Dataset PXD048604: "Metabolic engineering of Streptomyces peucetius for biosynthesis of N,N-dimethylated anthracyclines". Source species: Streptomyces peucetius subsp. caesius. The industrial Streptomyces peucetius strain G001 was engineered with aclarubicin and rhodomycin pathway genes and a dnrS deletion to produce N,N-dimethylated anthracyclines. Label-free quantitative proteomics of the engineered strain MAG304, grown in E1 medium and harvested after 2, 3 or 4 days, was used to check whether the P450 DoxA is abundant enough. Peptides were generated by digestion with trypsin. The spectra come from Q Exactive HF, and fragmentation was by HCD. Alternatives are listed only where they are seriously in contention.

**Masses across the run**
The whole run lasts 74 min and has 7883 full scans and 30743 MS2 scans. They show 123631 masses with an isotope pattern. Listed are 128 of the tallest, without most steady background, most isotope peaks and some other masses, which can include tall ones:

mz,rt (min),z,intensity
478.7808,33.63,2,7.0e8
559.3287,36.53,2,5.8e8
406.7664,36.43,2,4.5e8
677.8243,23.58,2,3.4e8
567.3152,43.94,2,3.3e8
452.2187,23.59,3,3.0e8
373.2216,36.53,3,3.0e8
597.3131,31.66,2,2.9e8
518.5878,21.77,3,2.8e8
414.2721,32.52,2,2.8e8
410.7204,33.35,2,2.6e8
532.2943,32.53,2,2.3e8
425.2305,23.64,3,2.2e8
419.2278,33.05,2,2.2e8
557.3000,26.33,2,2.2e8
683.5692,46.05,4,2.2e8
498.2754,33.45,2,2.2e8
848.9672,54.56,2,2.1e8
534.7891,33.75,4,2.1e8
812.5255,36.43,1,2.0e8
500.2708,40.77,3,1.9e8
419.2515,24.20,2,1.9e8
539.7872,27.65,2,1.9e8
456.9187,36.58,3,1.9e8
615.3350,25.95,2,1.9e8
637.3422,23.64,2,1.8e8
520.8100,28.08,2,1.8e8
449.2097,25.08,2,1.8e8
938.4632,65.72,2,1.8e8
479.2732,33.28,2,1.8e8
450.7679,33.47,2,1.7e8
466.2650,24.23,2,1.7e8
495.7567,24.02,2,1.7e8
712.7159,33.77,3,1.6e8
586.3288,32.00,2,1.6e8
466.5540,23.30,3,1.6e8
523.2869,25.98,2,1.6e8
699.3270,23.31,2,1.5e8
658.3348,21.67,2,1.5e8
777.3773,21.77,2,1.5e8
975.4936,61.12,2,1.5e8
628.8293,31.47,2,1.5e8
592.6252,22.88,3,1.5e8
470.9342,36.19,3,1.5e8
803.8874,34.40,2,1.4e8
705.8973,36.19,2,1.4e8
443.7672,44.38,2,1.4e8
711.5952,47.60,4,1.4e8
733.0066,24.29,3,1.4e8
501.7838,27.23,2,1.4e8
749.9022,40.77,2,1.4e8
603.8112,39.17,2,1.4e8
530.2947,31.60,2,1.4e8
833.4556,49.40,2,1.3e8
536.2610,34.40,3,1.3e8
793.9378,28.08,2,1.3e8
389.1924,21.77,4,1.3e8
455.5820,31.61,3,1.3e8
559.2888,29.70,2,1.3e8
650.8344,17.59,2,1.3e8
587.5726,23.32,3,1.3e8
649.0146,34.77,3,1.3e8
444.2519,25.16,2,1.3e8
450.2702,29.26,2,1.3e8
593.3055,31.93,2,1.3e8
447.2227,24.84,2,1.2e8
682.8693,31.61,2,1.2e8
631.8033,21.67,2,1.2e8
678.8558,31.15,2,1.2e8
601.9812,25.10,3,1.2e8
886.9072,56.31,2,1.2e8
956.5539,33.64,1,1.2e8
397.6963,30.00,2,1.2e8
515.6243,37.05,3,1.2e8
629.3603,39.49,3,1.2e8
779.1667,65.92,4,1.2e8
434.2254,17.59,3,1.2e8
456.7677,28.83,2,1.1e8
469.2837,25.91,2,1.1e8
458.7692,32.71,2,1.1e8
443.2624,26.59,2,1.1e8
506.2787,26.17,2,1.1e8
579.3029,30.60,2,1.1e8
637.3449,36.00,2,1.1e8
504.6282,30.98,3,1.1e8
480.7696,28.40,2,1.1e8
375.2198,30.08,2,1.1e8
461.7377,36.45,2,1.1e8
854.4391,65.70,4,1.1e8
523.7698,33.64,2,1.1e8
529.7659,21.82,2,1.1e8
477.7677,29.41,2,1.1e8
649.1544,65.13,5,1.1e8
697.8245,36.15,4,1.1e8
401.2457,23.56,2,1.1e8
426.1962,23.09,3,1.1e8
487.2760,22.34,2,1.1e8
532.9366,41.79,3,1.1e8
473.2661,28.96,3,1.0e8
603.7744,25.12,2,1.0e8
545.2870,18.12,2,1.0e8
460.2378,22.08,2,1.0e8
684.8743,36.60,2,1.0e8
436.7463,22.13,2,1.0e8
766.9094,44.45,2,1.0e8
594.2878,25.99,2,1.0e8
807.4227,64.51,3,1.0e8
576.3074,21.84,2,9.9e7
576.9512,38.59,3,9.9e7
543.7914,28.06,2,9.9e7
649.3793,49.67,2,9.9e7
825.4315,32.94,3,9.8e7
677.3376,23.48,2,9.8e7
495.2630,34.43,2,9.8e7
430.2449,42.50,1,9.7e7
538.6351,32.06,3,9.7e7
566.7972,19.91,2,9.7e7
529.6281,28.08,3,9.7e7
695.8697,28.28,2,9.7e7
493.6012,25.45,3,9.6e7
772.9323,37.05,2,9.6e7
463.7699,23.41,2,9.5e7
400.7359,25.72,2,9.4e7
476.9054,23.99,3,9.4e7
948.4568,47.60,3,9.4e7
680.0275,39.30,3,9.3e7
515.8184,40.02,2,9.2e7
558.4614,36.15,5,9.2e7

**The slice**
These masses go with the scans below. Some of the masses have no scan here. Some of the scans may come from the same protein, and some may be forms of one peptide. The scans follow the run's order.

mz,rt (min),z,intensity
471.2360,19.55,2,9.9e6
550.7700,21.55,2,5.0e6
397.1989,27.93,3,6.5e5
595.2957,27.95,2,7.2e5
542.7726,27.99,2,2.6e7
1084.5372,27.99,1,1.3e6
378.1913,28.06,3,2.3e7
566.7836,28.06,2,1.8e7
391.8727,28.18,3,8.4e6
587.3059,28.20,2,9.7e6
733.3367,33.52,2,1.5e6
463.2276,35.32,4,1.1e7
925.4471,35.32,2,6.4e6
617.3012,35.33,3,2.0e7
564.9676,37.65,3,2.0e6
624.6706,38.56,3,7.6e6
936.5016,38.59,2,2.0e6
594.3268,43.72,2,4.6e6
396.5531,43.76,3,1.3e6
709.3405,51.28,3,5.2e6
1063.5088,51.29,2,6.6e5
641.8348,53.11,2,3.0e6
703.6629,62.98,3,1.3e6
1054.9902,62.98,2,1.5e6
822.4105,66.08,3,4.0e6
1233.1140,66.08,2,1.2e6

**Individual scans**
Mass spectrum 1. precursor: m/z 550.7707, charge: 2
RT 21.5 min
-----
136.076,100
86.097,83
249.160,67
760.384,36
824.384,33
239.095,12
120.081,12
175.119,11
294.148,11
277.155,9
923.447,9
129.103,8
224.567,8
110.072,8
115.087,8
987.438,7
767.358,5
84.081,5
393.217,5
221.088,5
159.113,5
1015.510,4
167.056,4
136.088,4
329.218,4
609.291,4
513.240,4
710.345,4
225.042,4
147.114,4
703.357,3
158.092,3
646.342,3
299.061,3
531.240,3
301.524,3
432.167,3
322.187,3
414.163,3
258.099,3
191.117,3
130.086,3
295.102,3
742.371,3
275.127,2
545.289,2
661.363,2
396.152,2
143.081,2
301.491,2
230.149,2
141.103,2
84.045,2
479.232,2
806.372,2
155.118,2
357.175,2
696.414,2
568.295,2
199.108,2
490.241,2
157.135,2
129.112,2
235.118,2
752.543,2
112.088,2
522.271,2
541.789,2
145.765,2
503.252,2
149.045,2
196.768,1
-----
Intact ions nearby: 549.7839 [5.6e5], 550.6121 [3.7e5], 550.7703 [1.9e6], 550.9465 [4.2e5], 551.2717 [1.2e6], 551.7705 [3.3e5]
Best candidate: IYGGTSEVM[Oxidation]K (99%)
Protein: Acyl-CoA dehydrogenase family protein (OGH68_12605, A0ABY6I8C4)
Ions assigned:
m/z 136.076: Y immonium
m/z 86.097: L/I immonium
m/z 249.160: a2
m/z 760.384: y8-CH4SO
m/z 824.384: y8
m/z 294.148: y2
m/z 277.155: b2
m/z 923.447: y9-CH4SO
m/z 129.103: y1-H2O
m/z 987.438: y9
m/z 767.358: y7
m/z 84.081: K-NH3 immonium
m/z 393.217: y3
m/z 329.218: y3-CH4SO
m/z 609.291: y5
m/z 710.345: y6
m/z 147.114: y1
m/z 646.342: y6-CH4SO
m/z 130.086: y1-NH3
m/z 230.149: y2-CH4SO
m/z 84.045: E-H2O immonium
m/z 806.372: y8-H2O

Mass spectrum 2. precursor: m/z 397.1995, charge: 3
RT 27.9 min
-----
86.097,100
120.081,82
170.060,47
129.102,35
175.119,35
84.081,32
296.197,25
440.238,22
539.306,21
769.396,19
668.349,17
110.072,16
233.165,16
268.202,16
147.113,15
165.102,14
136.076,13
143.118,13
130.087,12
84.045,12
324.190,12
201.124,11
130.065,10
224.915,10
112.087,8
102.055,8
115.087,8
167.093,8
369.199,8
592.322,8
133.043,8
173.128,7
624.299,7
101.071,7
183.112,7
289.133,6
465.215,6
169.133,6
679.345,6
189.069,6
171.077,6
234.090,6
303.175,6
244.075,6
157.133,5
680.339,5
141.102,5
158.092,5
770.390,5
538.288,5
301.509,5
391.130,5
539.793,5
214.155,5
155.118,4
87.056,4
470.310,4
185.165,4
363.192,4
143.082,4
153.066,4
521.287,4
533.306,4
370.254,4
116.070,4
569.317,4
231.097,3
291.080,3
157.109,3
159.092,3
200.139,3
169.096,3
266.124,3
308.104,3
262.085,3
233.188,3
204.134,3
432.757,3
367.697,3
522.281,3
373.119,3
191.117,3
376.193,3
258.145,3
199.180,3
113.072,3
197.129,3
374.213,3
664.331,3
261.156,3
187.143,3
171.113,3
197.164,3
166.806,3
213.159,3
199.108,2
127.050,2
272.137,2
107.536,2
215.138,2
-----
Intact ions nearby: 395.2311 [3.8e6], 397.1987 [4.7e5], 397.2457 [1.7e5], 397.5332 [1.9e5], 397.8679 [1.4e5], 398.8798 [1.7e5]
Best candidate: LFC[Carbamidomethyl]TEVAH[Carbamidomethyl]R (90%)
Protein: Acyl-CoA dehydrogenase family protein (OGH68_12605, A0ABY6I8C4)
Ions assigned:
m/z 86.097: L/I immonium
m/z 120.081: F immonium
m/z 175.119: y1
m/z 440.238: y3
m/z 539.306: y4
m/z 769.396: y6
m/z 668.349: y5
m/z 110.072: H immonium
m/z 233.165: a2
m/z 84.045: E-H2O immonium
m/z 112.087: R-NH3 immonium
m/z 102.055: E immonium
m/z 369.199: y2
m/z 133.043: C(cam) immonium
m/z 465.215: y7++
m/z 158.092: y1-NH3
m/z 391.130: internal C[Carbamidomethyl]TE
m/z 157.109: y1-H2O
m/z 522.281: y4-NH3
m/z 373.119: internal C[Carbamidomethyl]TE-H2O
m/z 376.193: y6-H2O++

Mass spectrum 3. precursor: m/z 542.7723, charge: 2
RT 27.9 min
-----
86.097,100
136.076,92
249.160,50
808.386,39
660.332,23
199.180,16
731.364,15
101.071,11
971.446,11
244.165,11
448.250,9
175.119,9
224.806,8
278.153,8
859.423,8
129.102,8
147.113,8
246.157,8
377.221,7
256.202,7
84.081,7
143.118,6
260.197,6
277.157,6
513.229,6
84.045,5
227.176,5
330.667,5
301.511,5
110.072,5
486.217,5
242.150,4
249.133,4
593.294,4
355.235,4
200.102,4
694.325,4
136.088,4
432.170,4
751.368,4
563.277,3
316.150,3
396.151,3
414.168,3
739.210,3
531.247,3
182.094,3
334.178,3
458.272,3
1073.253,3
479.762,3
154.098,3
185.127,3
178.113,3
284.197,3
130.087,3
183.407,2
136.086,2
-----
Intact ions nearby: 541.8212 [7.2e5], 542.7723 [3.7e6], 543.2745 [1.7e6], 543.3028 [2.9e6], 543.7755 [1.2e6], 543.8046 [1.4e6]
Against scan 1, the neutral mass is about 16.00 Da lighter. Recurring here: scan 1's b2 and y1. Moved by the same mass: that scan's y2 to 278.153, y3 to 377.221, y5 to 593.294, y7 to 751.368, y8 to 808.386.
Best candidate: IYGGTSEVMK (99%)
Protein: Acyl-CoA dehydrogenase family protein (OGH68_12605, A0ABY6I8C4)
Ions assigned:
m/z 86.097: L/I immonium
m/z 136.076: Y immonium
m/z 249.160: a2
m/z 808.386: y8
m/z 971.446: y9
m/z 278.153: y2
m/z 129.102: y1-H2O
m/z 147.113: y1
m/z 377.221: y3
m/z 84.081: K-NH3 immonium
m/z 277.157: b2
m/z 84.045: E-H2O immonium
m/z 593.294: y5
m/z 751.368: y7
m/z 316.150: internal SEV
m/z 334.178: b3
m/z 130.087: y1-NH3

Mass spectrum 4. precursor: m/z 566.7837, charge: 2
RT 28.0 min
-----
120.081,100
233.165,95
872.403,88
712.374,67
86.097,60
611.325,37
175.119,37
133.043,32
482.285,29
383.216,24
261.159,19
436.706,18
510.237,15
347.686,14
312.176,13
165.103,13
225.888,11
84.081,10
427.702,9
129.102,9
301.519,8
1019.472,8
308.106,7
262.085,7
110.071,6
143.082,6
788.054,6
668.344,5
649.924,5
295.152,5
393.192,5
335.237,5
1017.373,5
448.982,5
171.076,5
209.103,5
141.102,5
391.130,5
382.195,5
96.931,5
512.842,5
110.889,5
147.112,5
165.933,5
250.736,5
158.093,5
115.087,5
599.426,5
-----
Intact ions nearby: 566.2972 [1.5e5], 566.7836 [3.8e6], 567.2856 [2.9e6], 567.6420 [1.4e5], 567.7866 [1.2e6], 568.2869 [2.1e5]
Relative to scan 2, the neutral mass is about 57.02 Da lighter. Recurring here: that scan's y1. Shifted by that mass: scan 2's y2 to 312.176, y3 to 383.216, y4 to 482.285, y5 to 611.325, y6 to 712.374.
Best candidate: LFC[Carbamidomethyl]TEVAHR (99%)
Protein: Acyl-CoA dehydrogenase family protein (OGH68_12605, A0ABY6I8C4)
Ions assigned:
m/z 120.081: F immonium
m/z 233.165: a2
m/z 872.403: y7
m/z 712.374: y6
m/z 86.097: L/I immonium
m/z 611.325: y5
m/z 175.119: y1
m/z 133.043: C(cam) immonium
m/z 482.285: y4
m/z 383.216: y3
m/z 261.159: b2
m/z 436.706: y7++
m/z 510.237: y8++
m/z 347.686: y6-H2O++
m/z 312.176: y2
m/z 427.702: y7-H2O++
m/z 1019.472: y8
m/z 308.106: internal FC[Carbamidomethyl]
m/z 262.085: internal C[Carbamidomethyl]T
m/z 110.071: H immonium
m/z 295.152: y2-NH3
m/z 393.192: a3
m/z 209.103: internal AH
m/z 391.130: internal C[Carbamidomethyl]TE
m/z 158.093: y1-NH3

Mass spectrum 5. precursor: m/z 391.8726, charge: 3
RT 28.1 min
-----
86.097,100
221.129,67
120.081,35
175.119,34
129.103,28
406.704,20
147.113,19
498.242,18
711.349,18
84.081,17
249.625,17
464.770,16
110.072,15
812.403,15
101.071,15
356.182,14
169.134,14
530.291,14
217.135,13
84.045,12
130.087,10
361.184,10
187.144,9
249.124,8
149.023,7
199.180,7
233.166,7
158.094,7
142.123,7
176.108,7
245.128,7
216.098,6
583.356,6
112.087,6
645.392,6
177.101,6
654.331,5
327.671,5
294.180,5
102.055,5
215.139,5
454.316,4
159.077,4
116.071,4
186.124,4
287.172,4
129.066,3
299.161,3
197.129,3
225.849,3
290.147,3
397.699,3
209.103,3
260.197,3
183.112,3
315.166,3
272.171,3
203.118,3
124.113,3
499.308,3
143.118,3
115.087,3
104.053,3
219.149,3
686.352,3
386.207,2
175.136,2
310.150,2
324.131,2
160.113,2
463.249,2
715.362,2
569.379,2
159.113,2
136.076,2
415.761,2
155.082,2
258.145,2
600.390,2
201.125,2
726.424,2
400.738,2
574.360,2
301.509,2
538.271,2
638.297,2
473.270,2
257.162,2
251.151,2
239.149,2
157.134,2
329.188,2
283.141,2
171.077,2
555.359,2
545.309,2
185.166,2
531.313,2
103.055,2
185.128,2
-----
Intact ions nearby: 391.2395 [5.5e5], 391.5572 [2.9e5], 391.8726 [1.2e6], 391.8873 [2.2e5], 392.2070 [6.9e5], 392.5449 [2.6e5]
Best candidate: TFITGGVHADR (99%)
Protein: Acyl-CoA dehydrogenase family protein (OGH68_12605, A0ABY6I8C4)
Ions assigned:
m/z 86.097: L/I immonium
m/z 221.129: a2
m/z 120.081: F immonium
m/z 175.119: y1
m/z 406.704: y8++
m/z 498.242: y4
m/z 711.349: y7
m/z 249.625: y4++
m/z 110.072: H immonium
m/z 812.403: y8
m/z 356.182: y7++
m/z 361.184: y3
m/z 187.144: internal IT-CO
m/z 249.124: b2
m/z 158.094: y1-NH3
m/z 216.098: internal TGG
m/z 112.087: R-NH3 immonium
m/z 654.331: y6
m/z 327.671: y6++
m/z 215.139: internal IT
m/z 159.077: internal TG
m/z 299.161: y5++
m/z 197.129: internal IT-H2O
m/z 290.147: y2
m/z 397.699: y8-H2O++
m/z 209.103: internal HA
m/z 315.166: internal TGGV
m/z 324.131: internal HAD

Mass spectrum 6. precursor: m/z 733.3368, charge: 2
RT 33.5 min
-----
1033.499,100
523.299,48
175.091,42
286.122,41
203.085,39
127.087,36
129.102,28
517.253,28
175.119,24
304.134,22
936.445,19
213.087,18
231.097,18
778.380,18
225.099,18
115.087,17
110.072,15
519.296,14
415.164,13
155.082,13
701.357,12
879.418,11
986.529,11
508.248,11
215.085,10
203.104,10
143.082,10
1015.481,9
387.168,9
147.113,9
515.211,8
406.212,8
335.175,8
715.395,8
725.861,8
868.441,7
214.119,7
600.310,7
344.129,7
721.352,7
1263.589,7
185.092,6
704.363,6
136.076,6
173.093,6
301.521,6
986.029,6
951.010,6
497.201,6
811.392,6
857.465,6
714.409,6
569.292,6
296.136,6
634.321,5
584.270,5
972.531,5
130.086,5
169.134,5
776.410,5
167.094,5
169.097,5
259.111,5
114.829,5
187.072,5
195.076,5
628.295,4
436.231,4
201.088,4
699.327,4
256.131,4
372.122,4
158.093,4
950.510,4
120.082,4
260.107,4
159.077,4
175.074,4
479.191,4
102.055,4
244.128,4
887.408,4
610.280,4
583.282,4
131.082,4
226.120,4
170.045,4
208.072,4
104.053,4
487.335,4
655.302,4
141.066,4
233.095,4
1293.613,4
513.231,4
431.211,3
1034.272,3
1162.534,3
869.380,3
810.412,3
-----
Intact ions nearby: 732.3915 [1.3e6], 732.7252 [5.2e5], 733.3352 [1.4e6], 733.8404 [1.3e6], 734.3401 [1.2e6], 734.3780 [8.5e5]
Best candidate: AMTEPGTGSDLAGMK (99%)
Protein: Acyl-CoA dehydrogenase family protein (OGH68_12605, A0ABY6I8C4)
Ions assigned:
m/z 1033.499: y11
m/z 175.091: a2
m/z 286.122: b3-H2O
m/z 203.085: b2
m/z 127.087: internal PG-CO
m/z 129.102: y1-H2O
m/z 517.253: y11++
m/z 304.134: b3
m/z 936.445: y10
m/z 213.087: internal TE-H2O
m/z 231.097: internal TE
m/z 778.380: y8
m/z 519.296: y5
m/z 415.164: b4-H2O
m/z 155.082: internal PG
m/z 879.418: y9
m/z 508.248: y11-H2O++
m/z 215.085: internal MT-H2O
m/z 203.104: internal TE-CO
m/z 1015.481: y11-H2O
m/z 147.113: y1
m/z 515.211: internal PGTGSD
m/z 406.212: y4
m/z 335.175: y3
m/z 721.352: y7
m/z 1263.589: y13
m/z 634.321: y6
m/z 130.086: y1-NH3
m/z 256.131: internal PGT
m/z 260.107: internal AGM
m/z 159.077: internal GT
m/z 102.055: E immonium
m/z 131.082: internal GT-CO
m/z 104.053: M immonium
m/z 141.066: internal GT-H2O
m/z 233.095: internal MT
m/z 431.211: y9-H2O++
m/z 1162.534: y12

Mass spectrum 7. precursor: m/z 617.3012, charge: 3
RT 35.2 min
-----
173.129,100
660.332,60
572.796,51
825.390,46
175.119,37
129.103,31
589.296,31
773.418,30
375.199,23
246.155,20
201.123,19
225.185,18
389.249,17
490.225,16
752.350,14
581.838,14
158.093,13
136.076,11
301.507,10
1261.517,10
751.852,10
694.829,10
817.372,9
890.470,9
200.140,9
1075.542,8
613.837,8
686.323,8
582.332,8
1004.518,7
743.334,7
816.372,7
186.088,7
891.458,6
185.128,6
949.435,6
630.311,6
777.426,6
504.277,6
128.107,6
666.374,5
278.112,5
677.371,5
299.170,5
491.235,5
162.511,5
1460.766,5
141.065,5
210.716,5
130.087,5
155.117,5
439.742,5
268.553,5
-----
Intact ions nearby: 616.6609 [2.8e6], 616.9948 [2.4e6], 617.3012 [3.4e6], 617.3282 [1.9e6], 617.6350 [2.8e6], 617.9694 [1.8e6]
Best candidate: TVFNEDHEAFRDTIR (99%)
Protein: Acyl-CoA dehydrogenase family protein (OGH68_12605, A0ABY6I8C4)
Ions assigned:
m/z 173.129: a2
m/z 572.796: y9++
m/z 825.390: y13++
m/z 175.119: y1
m/z 201.123: b2
m/z 389.249: y3
m/z 752.350: y12++ isotope
m/z 158.093: y1-NH3
m/z 751.852: y12++
m/z 694.829: y11++
m/z 686.323: y11-NH3++
m/z 743.334: y12-NH3++
m/z 816.372: y13-H2O++
m/z 630.311: y10++
m/z 504.277: y4
m/z 439.742: y7++
Likely co-fragmented peptide: AKVTGGYVNNALAVDEAR/3 at m/z 616.66, with b2 200.140, y2 246.155, y3 375.199, y4 490.225, y5 589.296, y6 660.332, y7 773.418, b9 890.470, b10 1004.518

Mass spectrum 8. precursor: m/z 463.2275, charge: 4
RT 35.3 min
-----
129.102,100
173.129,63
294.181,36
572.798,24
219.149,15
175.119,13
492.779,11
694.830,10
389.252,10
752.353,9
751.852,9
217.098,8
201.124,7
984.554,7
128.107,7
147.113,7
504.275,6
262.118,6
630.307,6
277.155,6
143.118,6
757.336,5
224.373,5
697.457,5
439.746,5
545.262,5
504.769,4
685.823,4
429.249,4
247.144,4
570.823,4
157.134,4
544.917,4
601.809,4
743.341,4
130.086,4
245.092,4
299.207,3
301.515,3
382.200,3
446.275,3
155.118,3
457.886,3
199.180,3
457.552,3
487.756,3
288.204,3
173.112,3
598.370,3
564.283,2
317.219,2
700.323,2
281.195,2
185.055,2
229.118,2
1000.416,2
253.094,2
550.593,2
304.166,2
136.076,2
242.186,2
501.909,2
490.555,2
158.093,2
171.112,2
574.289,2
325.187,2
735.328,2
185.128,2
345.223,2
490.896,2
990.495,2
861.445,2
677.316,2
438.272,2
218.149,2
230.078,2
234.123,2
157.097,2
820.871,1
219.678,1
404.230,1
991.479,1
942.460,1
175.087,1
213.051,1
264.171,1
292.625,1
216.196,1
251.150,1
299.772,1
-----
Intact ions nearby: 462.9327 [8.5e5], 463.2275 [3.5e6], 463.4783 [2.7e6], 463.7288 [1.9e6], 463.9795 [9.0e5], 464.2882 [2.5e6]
The same neutral mass as scan 7, in a different charge state and at about the same time. The peaks in common include scan 7's y1, y3, y4, y7++, y9++, y10++, y11++ and y12++.
Best candidate: TVFNEDHEAFRDTIR (99%)
Protein: Acyl-CoA dehydrogenase family protein (OGH68_12605, A0ABY6I8C4)
Ions assigned:
m/z 173.129: a2
m/z 572.798: y9++
m/z 175.119: y1
m/z 694.830: y11++
m/z 389.252: y3
m/z 752.353: y12++ isotope
m/z 751.852: y12++
m/z 201.124: b2
m/z 504.275: y4
m/z 630.307: y10++
m/z 439.746: y7++
m/z 685.823: y11-H2O++
m/z 743.341: y12-NH3++
m/z 382.200: y9+++
m/z 288.204: y2
m/z 564.283: y9-NH3++
m/z 550.593: y13+++
m/z 158.093: y1-NH3
m/z 990.495: y8-NH3
m/z 404.230: y6++

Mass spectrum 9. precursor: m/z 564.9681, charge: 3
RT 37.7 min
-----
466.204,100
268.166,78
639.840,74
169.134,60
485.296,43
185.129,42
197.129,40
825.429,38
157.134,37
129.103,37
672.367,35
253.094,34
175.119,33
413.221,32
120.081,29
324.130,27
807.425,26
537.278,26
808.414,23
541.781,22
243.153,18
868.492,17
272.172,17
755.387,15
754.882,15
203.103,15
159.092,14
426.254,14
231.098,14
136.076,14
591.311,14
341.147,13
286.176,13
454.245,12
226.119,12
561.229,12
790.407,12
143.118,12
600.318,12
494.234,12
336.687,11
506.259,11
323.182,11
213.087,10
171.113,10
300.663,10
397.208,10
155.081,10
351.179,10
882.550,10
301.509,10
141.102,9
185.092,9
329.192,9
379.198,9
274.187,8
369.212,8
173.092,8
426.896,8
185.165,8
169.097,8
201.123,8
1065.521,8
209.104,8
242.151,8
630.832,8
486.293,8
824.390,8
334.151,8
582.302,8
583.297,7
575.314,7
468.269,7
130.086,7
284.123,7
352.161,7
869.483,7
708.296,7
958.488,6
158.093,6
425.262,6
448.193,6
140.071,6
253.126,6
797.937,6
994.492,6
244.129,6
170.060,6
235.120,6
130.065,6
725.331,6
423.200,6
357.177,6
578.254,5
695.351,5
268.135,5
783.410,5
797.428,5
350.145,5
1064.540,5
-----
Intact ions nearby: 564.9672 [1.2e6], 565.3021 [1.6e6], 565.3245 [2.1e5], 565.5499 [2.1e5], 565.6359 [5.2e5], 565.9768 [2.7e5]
Best candidate: not identified

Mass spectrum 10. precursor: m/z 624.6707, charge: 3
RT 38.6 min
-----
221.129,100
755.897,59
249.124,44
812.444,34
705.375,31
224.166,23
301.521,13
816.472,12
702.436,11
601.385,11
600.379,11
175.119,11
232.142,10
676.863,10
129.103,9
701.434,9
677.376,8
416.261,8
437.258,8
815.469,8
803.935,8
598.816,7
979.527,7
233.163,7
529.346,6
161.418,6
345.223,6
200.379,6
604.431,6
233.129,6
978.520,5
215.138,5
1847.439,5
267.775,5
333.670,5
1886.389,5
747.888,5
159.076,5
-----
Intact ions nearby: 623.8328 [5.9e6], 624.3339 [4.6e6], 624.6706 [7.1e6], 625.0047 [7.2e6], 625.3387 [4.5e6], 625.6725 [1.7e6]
Compared with scan 5, this peptide measures about 698.39 Da heavier. Recurring here: scan 5's b2 and y1. Moved by the same mass, divided by the ion's charge: that scan's y4++ to 598.816 (y10++ here), y6++ to 676.863 (y12++ here), y7++ to 705.375 (y13++ here), y8++ to 755.897 (y14++ here).
Best candidate: TFITGGVHADRVIVC[Carbamidomethyl]AR (90%)
Protein: Acyl-CoA dehydrogenase family protein (OGH68_12605, A0ABY6I8C4)
Ions assigned:
m/z 221.129: a2
m/z 755.897: y14++
m/z 249.124: b2
m/z 812.444: y15++
m/z 705.375: y13++
m/z 175.119: y1
m/z 676.863: y12++
m/z 437.258: y7++
m/z 598.816: y10++
m/z 215.138: internal IT
m/z 159.076: internal TG
Likely co-fragmented peptide: GGGPYNTAIALGR/2 at m/z 623.83, with y2 232.142, y3 345.223, y4 416.261, y5 529.346, y6 600.379, y7 701.434, y8 815.469

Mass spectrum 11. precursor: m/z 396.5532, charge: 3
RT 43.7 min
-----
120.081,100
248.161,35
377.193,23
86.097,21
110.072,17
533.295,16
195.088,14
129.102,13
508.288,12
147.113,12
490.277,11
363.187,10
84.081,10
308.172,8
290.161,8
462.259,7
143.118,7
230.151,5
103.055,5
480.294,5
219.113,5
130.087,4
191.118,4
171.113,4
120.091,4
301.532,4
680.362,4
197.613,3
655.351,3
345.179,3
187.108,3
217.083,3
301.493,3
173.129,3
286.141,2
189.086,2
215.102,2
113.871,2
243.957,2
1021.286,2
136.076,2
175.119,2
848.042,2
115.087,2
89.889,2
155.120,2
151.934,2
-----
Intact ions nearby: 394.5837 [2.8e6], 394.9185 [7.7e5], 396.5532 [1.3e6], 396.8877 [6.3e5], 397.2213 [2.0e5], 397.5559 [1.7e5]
Best candidate: HGISLFAVDTK (99%)
Protein: Acyl-CoA dehydrogenase family protein (OGH68_12605, A0ABY6I8C4)
Ions assigned:
m/z 120.081: F immonium
m/z 248.161: y2
m/z 377.193: b4-H2O
m/z 86.097: L/I immonium
m/z 110.072: H immonium
m/z 533.295: y5
m/z 195.088: b2
m/z 129.102: y1-H2O
m/z 508.288: b5
m/z 147.113: y1
m/z 490.277: b5-H2O
m/z 363.187: y3
m/z 84.081: K-NH3 immonium
m/z 308.172: b3
m/z 290.161: b3-H2O
m/z 462.259: y4
m/z 143.118: internal GI-CO
m/z 230.151: y2-H2O
m/z 480.294: a5
m/z 219.113: internal FA
m/z 130.087: y1-NH3
m/z 191.118: internal FA-CO
m/z 171.113: internal GI
m/z 680.362: y6
m/z 655.351: b6
m/z 345.179: y3-H2O
m/z 187.108: internal VD-CO
m/z 217.083: internal DT
m/z 286.141: internal AVD
m/z 189.086: internal DT-CO
m/z 215.102: internal VD

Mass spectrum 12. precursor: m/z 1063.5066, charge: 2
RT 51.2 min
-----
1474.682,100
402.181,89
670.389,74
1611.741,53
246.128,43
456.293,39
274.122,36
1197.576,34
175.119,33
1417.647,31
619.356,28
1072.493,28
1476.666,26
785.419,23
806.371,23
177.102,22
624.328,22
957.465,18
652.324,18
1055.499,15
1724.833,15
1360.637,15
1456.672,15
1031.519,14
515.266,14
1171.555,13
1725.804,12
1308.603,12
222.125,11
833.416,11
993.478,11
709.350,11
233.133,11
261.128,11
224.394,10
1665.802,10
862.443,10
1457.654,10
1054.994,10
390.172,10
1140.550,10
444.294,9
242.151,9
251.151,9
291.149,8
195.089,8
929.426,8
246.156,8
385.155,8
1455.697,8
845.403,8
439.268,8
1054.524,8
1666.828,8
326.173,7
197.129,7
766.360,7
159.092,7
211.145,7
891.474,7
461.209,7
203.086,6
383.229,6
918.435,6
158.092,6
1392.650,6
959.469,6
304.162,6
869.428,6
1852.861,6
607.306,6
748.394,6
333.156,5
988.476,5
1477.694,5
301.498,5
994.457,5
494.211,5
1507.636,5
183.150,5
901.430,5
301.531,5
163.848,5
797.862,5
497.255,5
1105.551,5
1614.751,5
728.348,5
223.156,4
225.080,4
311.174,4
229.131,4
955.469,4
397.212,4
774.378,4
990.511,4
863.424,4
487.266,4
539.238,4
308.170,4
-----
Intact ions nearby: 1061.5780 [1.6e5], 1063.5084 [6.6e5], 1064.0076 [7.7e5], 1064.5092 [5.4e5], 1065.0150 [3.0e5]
Best candidate: C[Carbamidomethyl]LQLHGGYGFMNEYPIAR (99%)
Protein: Acyl-CoA dehydrogenase family protein (OGH68_12605, A0ABY6I8C4)
Ions assigned:
m/z 1474.682: y13
m/z 402.181: b3
m/z 1611.741: y14
m/z 246.128: a2
m/z 456.293: y4
m/z 274.122: b2
m/z 1197.576: y10
m/z 175.119: y1
m/z 1417.647: y12
m/z 619.356: y5
m/z 806.371: y14++
m/z 624.328: a5
m/z 652.324: b5
m/z 1055.499: parent-NH3++ isotope
m/z 1724.833: y15
m/z 1360.637: y11
m/z 1456.672: y13-H2O
m/z 515.266: b4
m/z 993.478: y8
m/z 709.350: b6
m/z 862.443: y7
m/z 1457.654: y13-NH3
m/z 1054.994: parent-NH3++
m/z 1140.550: y9
m/z 242.151: internal LQ
m/z 251.151: internal LH
m/z 195.089: internal HG
m/z 929.426: b8
m/z 246.156: y2
m/z 385.155: b3-NH3
m/z 439.268: y4-NH3
m/z 766.360: b7
m/z 211.145: internal PI
m/z 918.435: y16-NH3++
m/z 158.092: y1-NH3
m/z 1852.861: y16
m/z 748.394: y6
m/z 1507.636: b13
m/z 183.150: internal PI-CO
m/z 901.430: a8
m/z 797.862: y14-NH3++
m/z 497.255: b4-H2O
m/z 223.156: internal LH-CO
m/z 229.131: y2-NH3
m/z 308.170: internal LHG

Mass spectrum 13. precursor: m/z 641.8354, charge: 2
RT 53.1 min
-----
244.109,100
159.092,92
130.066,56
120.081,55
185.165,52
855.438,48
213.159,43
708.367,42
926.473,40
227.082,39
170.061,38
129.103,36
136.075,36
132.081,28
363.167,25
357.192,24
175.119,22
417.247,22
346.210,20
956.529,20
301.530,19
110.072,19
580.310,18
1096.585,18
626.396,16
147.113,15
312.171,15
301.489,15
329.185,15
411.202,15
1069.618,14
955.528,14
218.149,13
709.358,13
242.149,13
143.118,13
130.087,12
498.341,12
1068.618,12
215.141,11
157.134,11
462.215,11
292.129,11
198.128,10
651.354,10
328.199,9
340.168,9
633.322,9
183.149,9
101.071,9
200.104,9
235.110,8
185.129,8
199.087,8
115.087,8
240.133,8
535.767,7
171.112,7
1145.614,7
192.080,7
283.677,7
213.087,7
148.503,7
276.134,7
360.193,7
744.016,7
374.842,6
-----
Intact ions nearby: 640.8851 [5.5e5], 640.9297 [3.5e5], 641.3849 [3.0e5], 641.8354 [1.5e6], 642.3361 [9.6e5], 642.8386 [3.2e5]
Best candidate: WGIAFGAYAQAK (99%)
Protein: Acyl-CoA dehydrogenase family protein (OGH68_12605, A0ABY6I8C4)
Ions assigned:
m/z 244.109: b2
m/z 159.092: W immonium
m/z 120.081: F immonium
m/z 855.438: y8
m/z 708.367: y7
m/z 926.473: y9
m/z 129.103: y1-H2O
m/z 136.075: Y immonium
m/z 363.167: internal YAQ
m/z 357.192: b3
m/z 417.247: y4
m/z 346.210: y3
m/z 580.310: y5
m/z 1096.585: y11
m/z 147.113: y1
m/z 329.185: y3-NH3
m/z 218.149: y2
m/z 242.149: internal GIA
m/z 143.118: internal GI-CO
m/z 130.087: y1-NH3
m/z 157.134: internal IA-CO
m/z 292.129: internal GAY
m/z 651.354: y6
m/z 328.199: y3-H2O
m/z 633.322: parent-NH3++
m/z 101.071: Q immonium
m/z 200.104: internal AQ
m/z 235.110: internal AY
m/z 185.129: internal IA
m/z 171.112: internal GI
m/z 276.134: internal AFG

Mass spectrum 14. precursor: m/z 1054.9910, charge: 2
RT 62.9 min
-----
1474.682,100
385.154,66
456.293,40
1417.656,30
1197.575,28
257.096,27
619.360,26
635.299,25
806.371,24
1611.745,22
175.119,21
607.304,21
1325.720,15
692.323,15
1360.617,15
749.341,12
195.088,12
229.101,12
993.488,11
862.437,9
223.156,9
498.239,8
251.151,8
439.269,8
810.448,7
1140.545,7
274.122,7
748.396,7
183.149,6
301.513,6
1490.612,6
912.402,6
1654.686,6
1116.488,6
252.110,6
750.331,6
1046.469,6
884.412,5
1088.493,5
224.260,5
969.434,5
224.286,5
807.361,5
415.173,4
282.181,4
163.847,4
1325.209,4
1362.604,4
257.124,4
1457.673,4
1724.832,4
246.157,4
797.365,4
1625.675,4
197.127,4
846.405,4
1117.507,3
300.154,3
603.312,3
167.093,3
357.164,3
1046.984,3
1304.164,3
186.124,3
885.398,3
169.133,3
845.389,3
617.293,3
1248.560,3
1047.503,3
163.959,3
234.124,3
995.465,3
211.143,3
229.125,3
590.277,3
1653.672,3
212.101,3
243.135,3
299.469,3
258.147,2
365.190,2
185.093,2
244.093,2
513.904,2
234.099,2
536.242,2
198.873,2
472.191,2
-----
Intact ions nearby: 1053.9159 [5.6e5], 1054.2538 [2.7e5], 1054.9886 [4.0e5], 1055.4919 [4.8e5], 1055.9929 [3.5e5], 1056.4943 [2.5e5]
Compared with scan 12, the neutral mass is about 17.03 Da lighter. Shared peaks include scan 12's y9, y10, y11, y12, y13, y14, y14++ and y15. Shifted by that mass: that scan's b2 to 257.096, b3 to 385.154, b4 to 498.239, b5 to 635.299, b6 to 692.323.
Best candidate: C[Pyro-carbamidomethyl]LQLHGGYGFMNEYPIAR (75%)
Protein: Acyl-CoA dehydrogenase family protein (OGH68_12605, A0ABY6I8C4), if the peptide is right
Ions assigned:
m/z 1474.682: y13
m/z 385.154: b3
m/z 456.293: y4
m/z 1417.656: y12
m/z 1197.575: y10
m/z 257.096: b2
m/z 619.360: y5
m/z 635.299: b5
m/z 806.371: y14++
m/z 1611.745: y14
m/z 175.119: y1
m/z 607.304: a5
m/z 692.323: b6
m/z 1360.617: y11
m/z 749.341: b7
m/z 195.088: internal HG
m/z 229.101: a2
m/z 993.488: y8
m/z 862.437: y7
m/z 223.156: internal LH-CO
m/z 498.239: b4
m/z 251.151: internal LH
m/z 439.269: y4-NH3
m/z 1140.545: y9
m/z 748.396: y6
m/z 183.149: internal PI-CO
m/z 1490.612: b13
m/z 912.402: b8
m/z 1116.488: b10
m/z 252.110: internal HGG
m/z 1046.469: parent-NH3++
m/z 884.412: a8
m/z 1088.493: a10
m/z 969.434: b9
m/z 415.173: internal HGGY
m/z 282.181: internal PIA
m/z 1457.673: y13-NH3
m/z 1724.832: y15
m/z 246.157: y2
m/z 797.365: y14-H2O++
m/z 167.093: internal HG-CO
m/z 357.164: a3
m/z 617.293: b5-H2O
m/z 211.143: internal PI
m/z 229.125: y2-NH3
m/z 590.277: y10-H2O++
m/z 1653.672: b14
m/z 244.093: internal NE

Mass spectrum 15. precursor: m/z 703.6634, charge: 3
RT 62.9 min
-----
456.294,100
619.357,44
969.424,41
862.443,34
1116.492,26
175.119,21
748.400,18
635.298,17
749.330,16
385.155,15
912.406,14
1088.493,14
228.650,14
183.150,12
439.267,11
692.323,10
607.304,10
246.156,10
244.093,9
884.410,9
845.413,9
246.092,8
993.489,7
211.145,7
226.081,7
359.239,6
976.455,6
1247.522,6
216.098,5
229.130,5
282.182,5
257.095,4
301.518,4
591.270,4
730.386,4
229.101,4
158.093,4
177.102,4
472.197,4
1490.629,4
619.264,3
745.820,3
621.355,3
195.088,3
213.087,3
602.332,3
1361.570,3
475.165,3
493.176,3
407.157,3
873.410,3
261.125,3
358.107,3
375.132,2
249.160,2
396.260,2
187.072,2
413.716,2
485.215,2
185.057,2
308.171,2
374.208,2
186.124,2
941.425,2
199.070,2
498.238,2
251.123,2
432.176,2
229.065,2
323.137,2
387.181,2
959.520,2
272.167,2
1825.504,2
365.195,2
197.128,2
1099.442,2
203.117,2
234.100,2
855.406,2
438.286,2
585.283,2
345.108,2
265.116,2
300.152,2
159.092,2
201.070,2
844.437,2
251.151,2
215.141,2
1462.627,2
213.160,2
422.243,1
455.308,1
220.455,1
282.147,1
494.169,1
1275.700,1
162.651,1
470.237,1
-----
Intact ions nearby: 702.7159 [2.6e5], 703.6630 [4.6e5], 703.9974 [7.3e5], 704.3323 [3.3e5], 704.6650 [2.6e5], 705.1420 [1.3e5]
Against scan 12, this peptide measures about 17.03 Da lighter. The peaks in common include scan 12's y1, y2, y4, y5, y6, y7 and y8. Shifted by that mass: scan 12's b2 to 257.095, b3 to 385.155, b4 to 498.238, b5 to 635.298, b6 to 692.323.
Best candidate: C[Pyro-carbamidomethyl]LQLHGGYGFMNEYPIAR (75%)
Protein: Acyl-CoA dehydrogenase family protein (OGH68_12605, A0ABY6I8C4), if the peptide is right
Ions assigned:
m/z 456.294: y4
m/z 619.357: y5
m/z 969.424: b9
m/z 862.443: y7
m/z 1116.492: b10
m/z 175.119: y1
m/z 748.400: y6
m/z 635.298: b5
m/z 749.330: b7
m/z 385.155: b3
m/z 912.406: b8
m/z 1088.493: a10
m/z 228.650: y4++
m/z 183.150: internal PI-CO
m/z 439.267: y4-NH3
m/z 692.323: b6
m/z 607.304: a5
m/z 246.156: y2
m/z 244.093: internal NE
m/z 884.410: a8
m/z 845.413: y7-NH3
m/z 246.092: internal MN
m/z 993.489: y8
m/z 211.145: internal PI
m/z 226.081: internal NE-H2O
m/z 359.239: y3
m/z 976.455: y8-NH3
m/z 1247.522: b11
m/z 216.098: internal NE-CO
m/z 229.130: y2-NH3
m/z 282.182: internal PIA
m/z 257.095: b2
m/z 730.386: y6-H2O
m/z 229.101: a2
m/z 158.093: y1-NH3
m/z 1490.629: b13
m/z 745.820: b13++
m/z 195.088: internal HG
m/z 602.332: y5-NH3
m/z 1361.570: b12
m/z 407.157: internal NEY
m/z 261.125: internal YP
m/z 375.132: internal MNE
m/z 485.215: b9++
m/z 308.171: internal LHG
m/z 374.208: internal YPI
m/z 941.425: a9
m/z 498.238: b4
m/z 365.195: internal LHGG
m/z 438.286: y4-H2O
m/z 844.437: y7-H2O
m/z 251.151: internal LH
m/z 1462.627: a13

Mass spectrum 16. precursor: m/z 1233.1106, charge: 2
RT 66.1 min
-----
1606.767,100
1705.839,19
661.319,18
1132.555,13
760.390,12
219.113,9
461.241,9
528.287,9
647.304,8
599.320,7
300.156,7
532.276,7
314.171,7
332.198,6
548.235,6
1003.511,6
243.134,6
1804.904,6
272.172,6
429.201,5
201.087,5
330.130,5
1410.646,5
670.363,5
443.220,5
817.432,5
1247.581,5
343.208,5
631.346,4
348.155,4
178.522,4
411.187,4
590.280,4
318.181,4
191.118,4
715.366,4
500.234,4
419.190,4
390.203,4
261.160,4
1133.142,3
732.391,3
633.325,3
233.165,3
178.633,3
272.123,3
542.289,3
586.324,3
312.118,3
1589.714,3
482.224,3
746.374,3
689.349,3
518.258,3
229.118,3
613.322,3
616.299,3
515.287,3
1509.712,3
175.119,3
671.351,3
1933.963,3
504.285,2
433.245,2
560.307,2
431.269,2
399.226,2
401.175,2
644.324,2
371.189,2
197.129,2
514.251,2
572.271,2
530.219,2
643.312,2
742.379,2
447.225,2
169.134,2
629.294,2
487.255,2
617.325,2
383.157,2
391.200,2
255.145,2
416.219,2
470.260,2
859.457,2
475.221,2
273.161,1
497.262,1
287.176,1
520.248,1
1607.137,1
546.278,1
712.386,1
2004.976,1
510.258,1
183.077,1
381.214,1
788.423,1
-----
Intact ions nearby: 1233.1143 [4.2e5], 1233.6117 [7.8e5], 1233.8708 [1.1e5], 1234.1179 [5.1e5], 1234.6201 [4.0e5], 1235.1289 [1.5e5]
Best candidate: AFIEAEVVPVYDEWFAAGQAPR (99%)
Protein: Acyl-CoA dehydrogenase family protein (OGH68_12605, A0ABY6I8C4)
Ions assigned:
m/z 1606.767: y14
m/z 1705.839: y15
m/z 661.319: b6
m/z 1132.555: y10
m/z 760.390: b7
m/z 219.113: b2
m/z 461.241: b4
m/z 528.287: y5
m/z 300.156: internal AEV
m/z 532.276: b5
m/z 314.171: internal IEA
m/z 332.198: b3
m/z 1003.511: y9
m/z 243.134: internal IE
m/z 1804.904: y16
m/z 272.172: y2
m/z 429.201: internal EAEV
m/z 201.087: internal EA
m/z 330.130: internal EAE
m/z 1410.646: y12
m/z 670.363: y7
m/z 817.432: y8
m/z 1247.581: y11
m/z 343.208: y3
m/z 191.118: a2
m/z 390.203: internal FIE
m/z 261.160: internal FI
m/z 732.391: a7
m/z 633.325: a6
m/z 233.165: internal FI-CO
m/z 312.118: internal EAE-H2O
m/z 229.118: internal EV
m/z 1509.712: y13
m/z 175.119: y1
m/z 1933.963: y17
m/z 504.285: a5
m/z 433.245: a4
m/z 399.226: internal AEVV
m/z 197.129: internal VP
m/z 643.312: b6-H2O
m/z 742.379: b7-H2O
m/z 169.134: internal VP-CO
m/z 255.145: y2-NH3
m/z 859.457: b8
m/z 475.221: internal PVYD
m/z 2004.976: y18
m/z 183.077: internal EA-H2O

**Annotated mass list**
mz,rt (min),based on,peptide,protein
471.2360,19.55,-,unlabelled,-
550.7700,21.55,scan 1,IYGGTSEVM[Oxidation]K,Acyl-CoA dehydrogenase family protein (A0ABY6I8C4)
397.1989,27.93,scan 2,LFC[Carbamidomethyl]TEVAH[Carbamidomethyl]R,Acyl-CoA dehydrogenase family protein (A0ABY6I8C4)
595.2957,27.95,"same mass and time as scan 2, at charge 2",LFC[Carbamidomethyl]TEVAH[Carbamidomethyl]R,Acyl-CoA dehydrogenase family protein (A0ABY6I8C4)
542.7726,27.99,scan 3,IYGGTSEVMK,Acyl-CoA dehydrogenase family protein (A0ABY6I8C4)
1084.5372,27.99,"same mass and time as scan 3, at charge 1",IYGGTSEVMK,Acyl-CoA dehydrogenase family protein (A0ABY6I8C4)
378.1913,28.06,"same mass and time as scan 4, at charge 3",LFC[Carbamidomethyl]TEVAHR,Acyl-CoA dehydrogenase family protein (A0ABY6I8C4)
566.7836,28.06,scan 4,LFC[Carbamidomethyl]TEVAHR,Acyl-CoA dehydrogenase family protein (A0ABY6I8C4)
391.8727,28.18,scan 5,TFITGGVHADR,Acyl-CoA dehydrogenase family protein (A0ABY6I8C4)
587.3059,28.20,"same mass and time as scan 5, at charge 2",TFITGGVHADR,Acyl-CoA dehydrogenase family protein (A0ABY6I8C4)
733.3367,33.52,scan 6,AMTEPGTGSDLAGMK,Acyl-CoA dehydrogenase family protein (A0ABY6I8C4)
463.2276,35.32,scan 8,TVFNEDHEAFRDTIR,Acyl-CoA dehydrogenase family protein (A0ABY6I8C4)
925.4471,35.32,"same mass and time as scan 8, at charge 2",TVFNEDHEAFRDTIR,Acyl-CoA dehydrogenase family protein (A0ABY6I8C4)
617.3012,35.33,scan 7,TVFNEDHEAFRDTIR,Acyl-CoA dehydrogenase family protein (A0ABY6I8C4)
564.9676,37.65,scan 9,unlabelled,-
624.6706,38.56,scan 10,TFITGGVHADRVIVC[Carbamidomethyl]AR,Acyl-CoA dehydrogenase family protein (A0ABY6I8C4)
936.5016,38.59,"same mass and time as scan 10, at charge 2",TFITGGVHADRVIVC[Carbamidomethyl]AR,Acyl-CoA dehydrogenase family protein (A0ABY6I8C4)
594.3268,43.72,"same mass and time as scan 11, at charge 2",HGISLFAVDTK,Acyl-CoA dehydrogenase family protein (A0ABY6I8C4)
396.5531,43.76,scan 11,HGISLFAVDTK,Acyl-CoA dehydrogenase family protein (A0ABY6I8C4)
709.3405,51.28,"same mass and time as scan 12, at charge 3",C[Carbamidomethyl]LQLHGGYGFMNEYPIAR,Acyl-CoA dehydrogenase family protein (A0ABY6I8C4)
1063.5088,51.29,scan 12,C[Carbamidomethyl]LQLHGGYGFMNEYPIAR,Acyl-CoA dehydrogenase family protein (A0ABY6I8C4)
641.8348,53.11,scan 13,WGIAFGAYAQAK,Acyl-CoA dehydrogenase family protein (A0ABY6I8C4)
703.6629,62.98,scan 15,C[Pyro-carbamidomethyl]LQLHGGYGFMNEYPIAR (uncertain),"Acyl-CoA dehydrogenase family protein (A0ABY6I8C4), if the peptide is right"
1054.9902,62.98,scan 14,C[Pyro-carbamidomethyl]LQLHGGYGFMNEYPIAR (uncertain),"Acyl-CoA dehydrogenase family protein (A0ABY6I8C4), if the peptide is right"
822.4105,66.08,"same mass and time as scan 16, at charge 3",AFIEAEVVPVYDEWFAAGQAPR,Acyl-CoA dehydrogenase family protein (A0ABY6I8C4)
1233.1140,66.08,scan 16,AFIEAEVVPVYDEWFAAGQAPR,Acyl-CoA dehydrogenase family protein (A0ABY6I8C4)

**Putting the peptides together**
- Scans 1, 2, 3, 4, 5, 6, 7, 8, 10, 11, 12, 13 and 16: 10 peptides of Acyl-CoA dehydrogenase family protein (OGH68_12605, A0ABY6I8C4). These scans cover residues 4-40, 125-139, 158-174, 185-195, 250-261, 327-335, 340-357 and 367-376 of its 385 residues. Scans 14 and 15 may belong here too.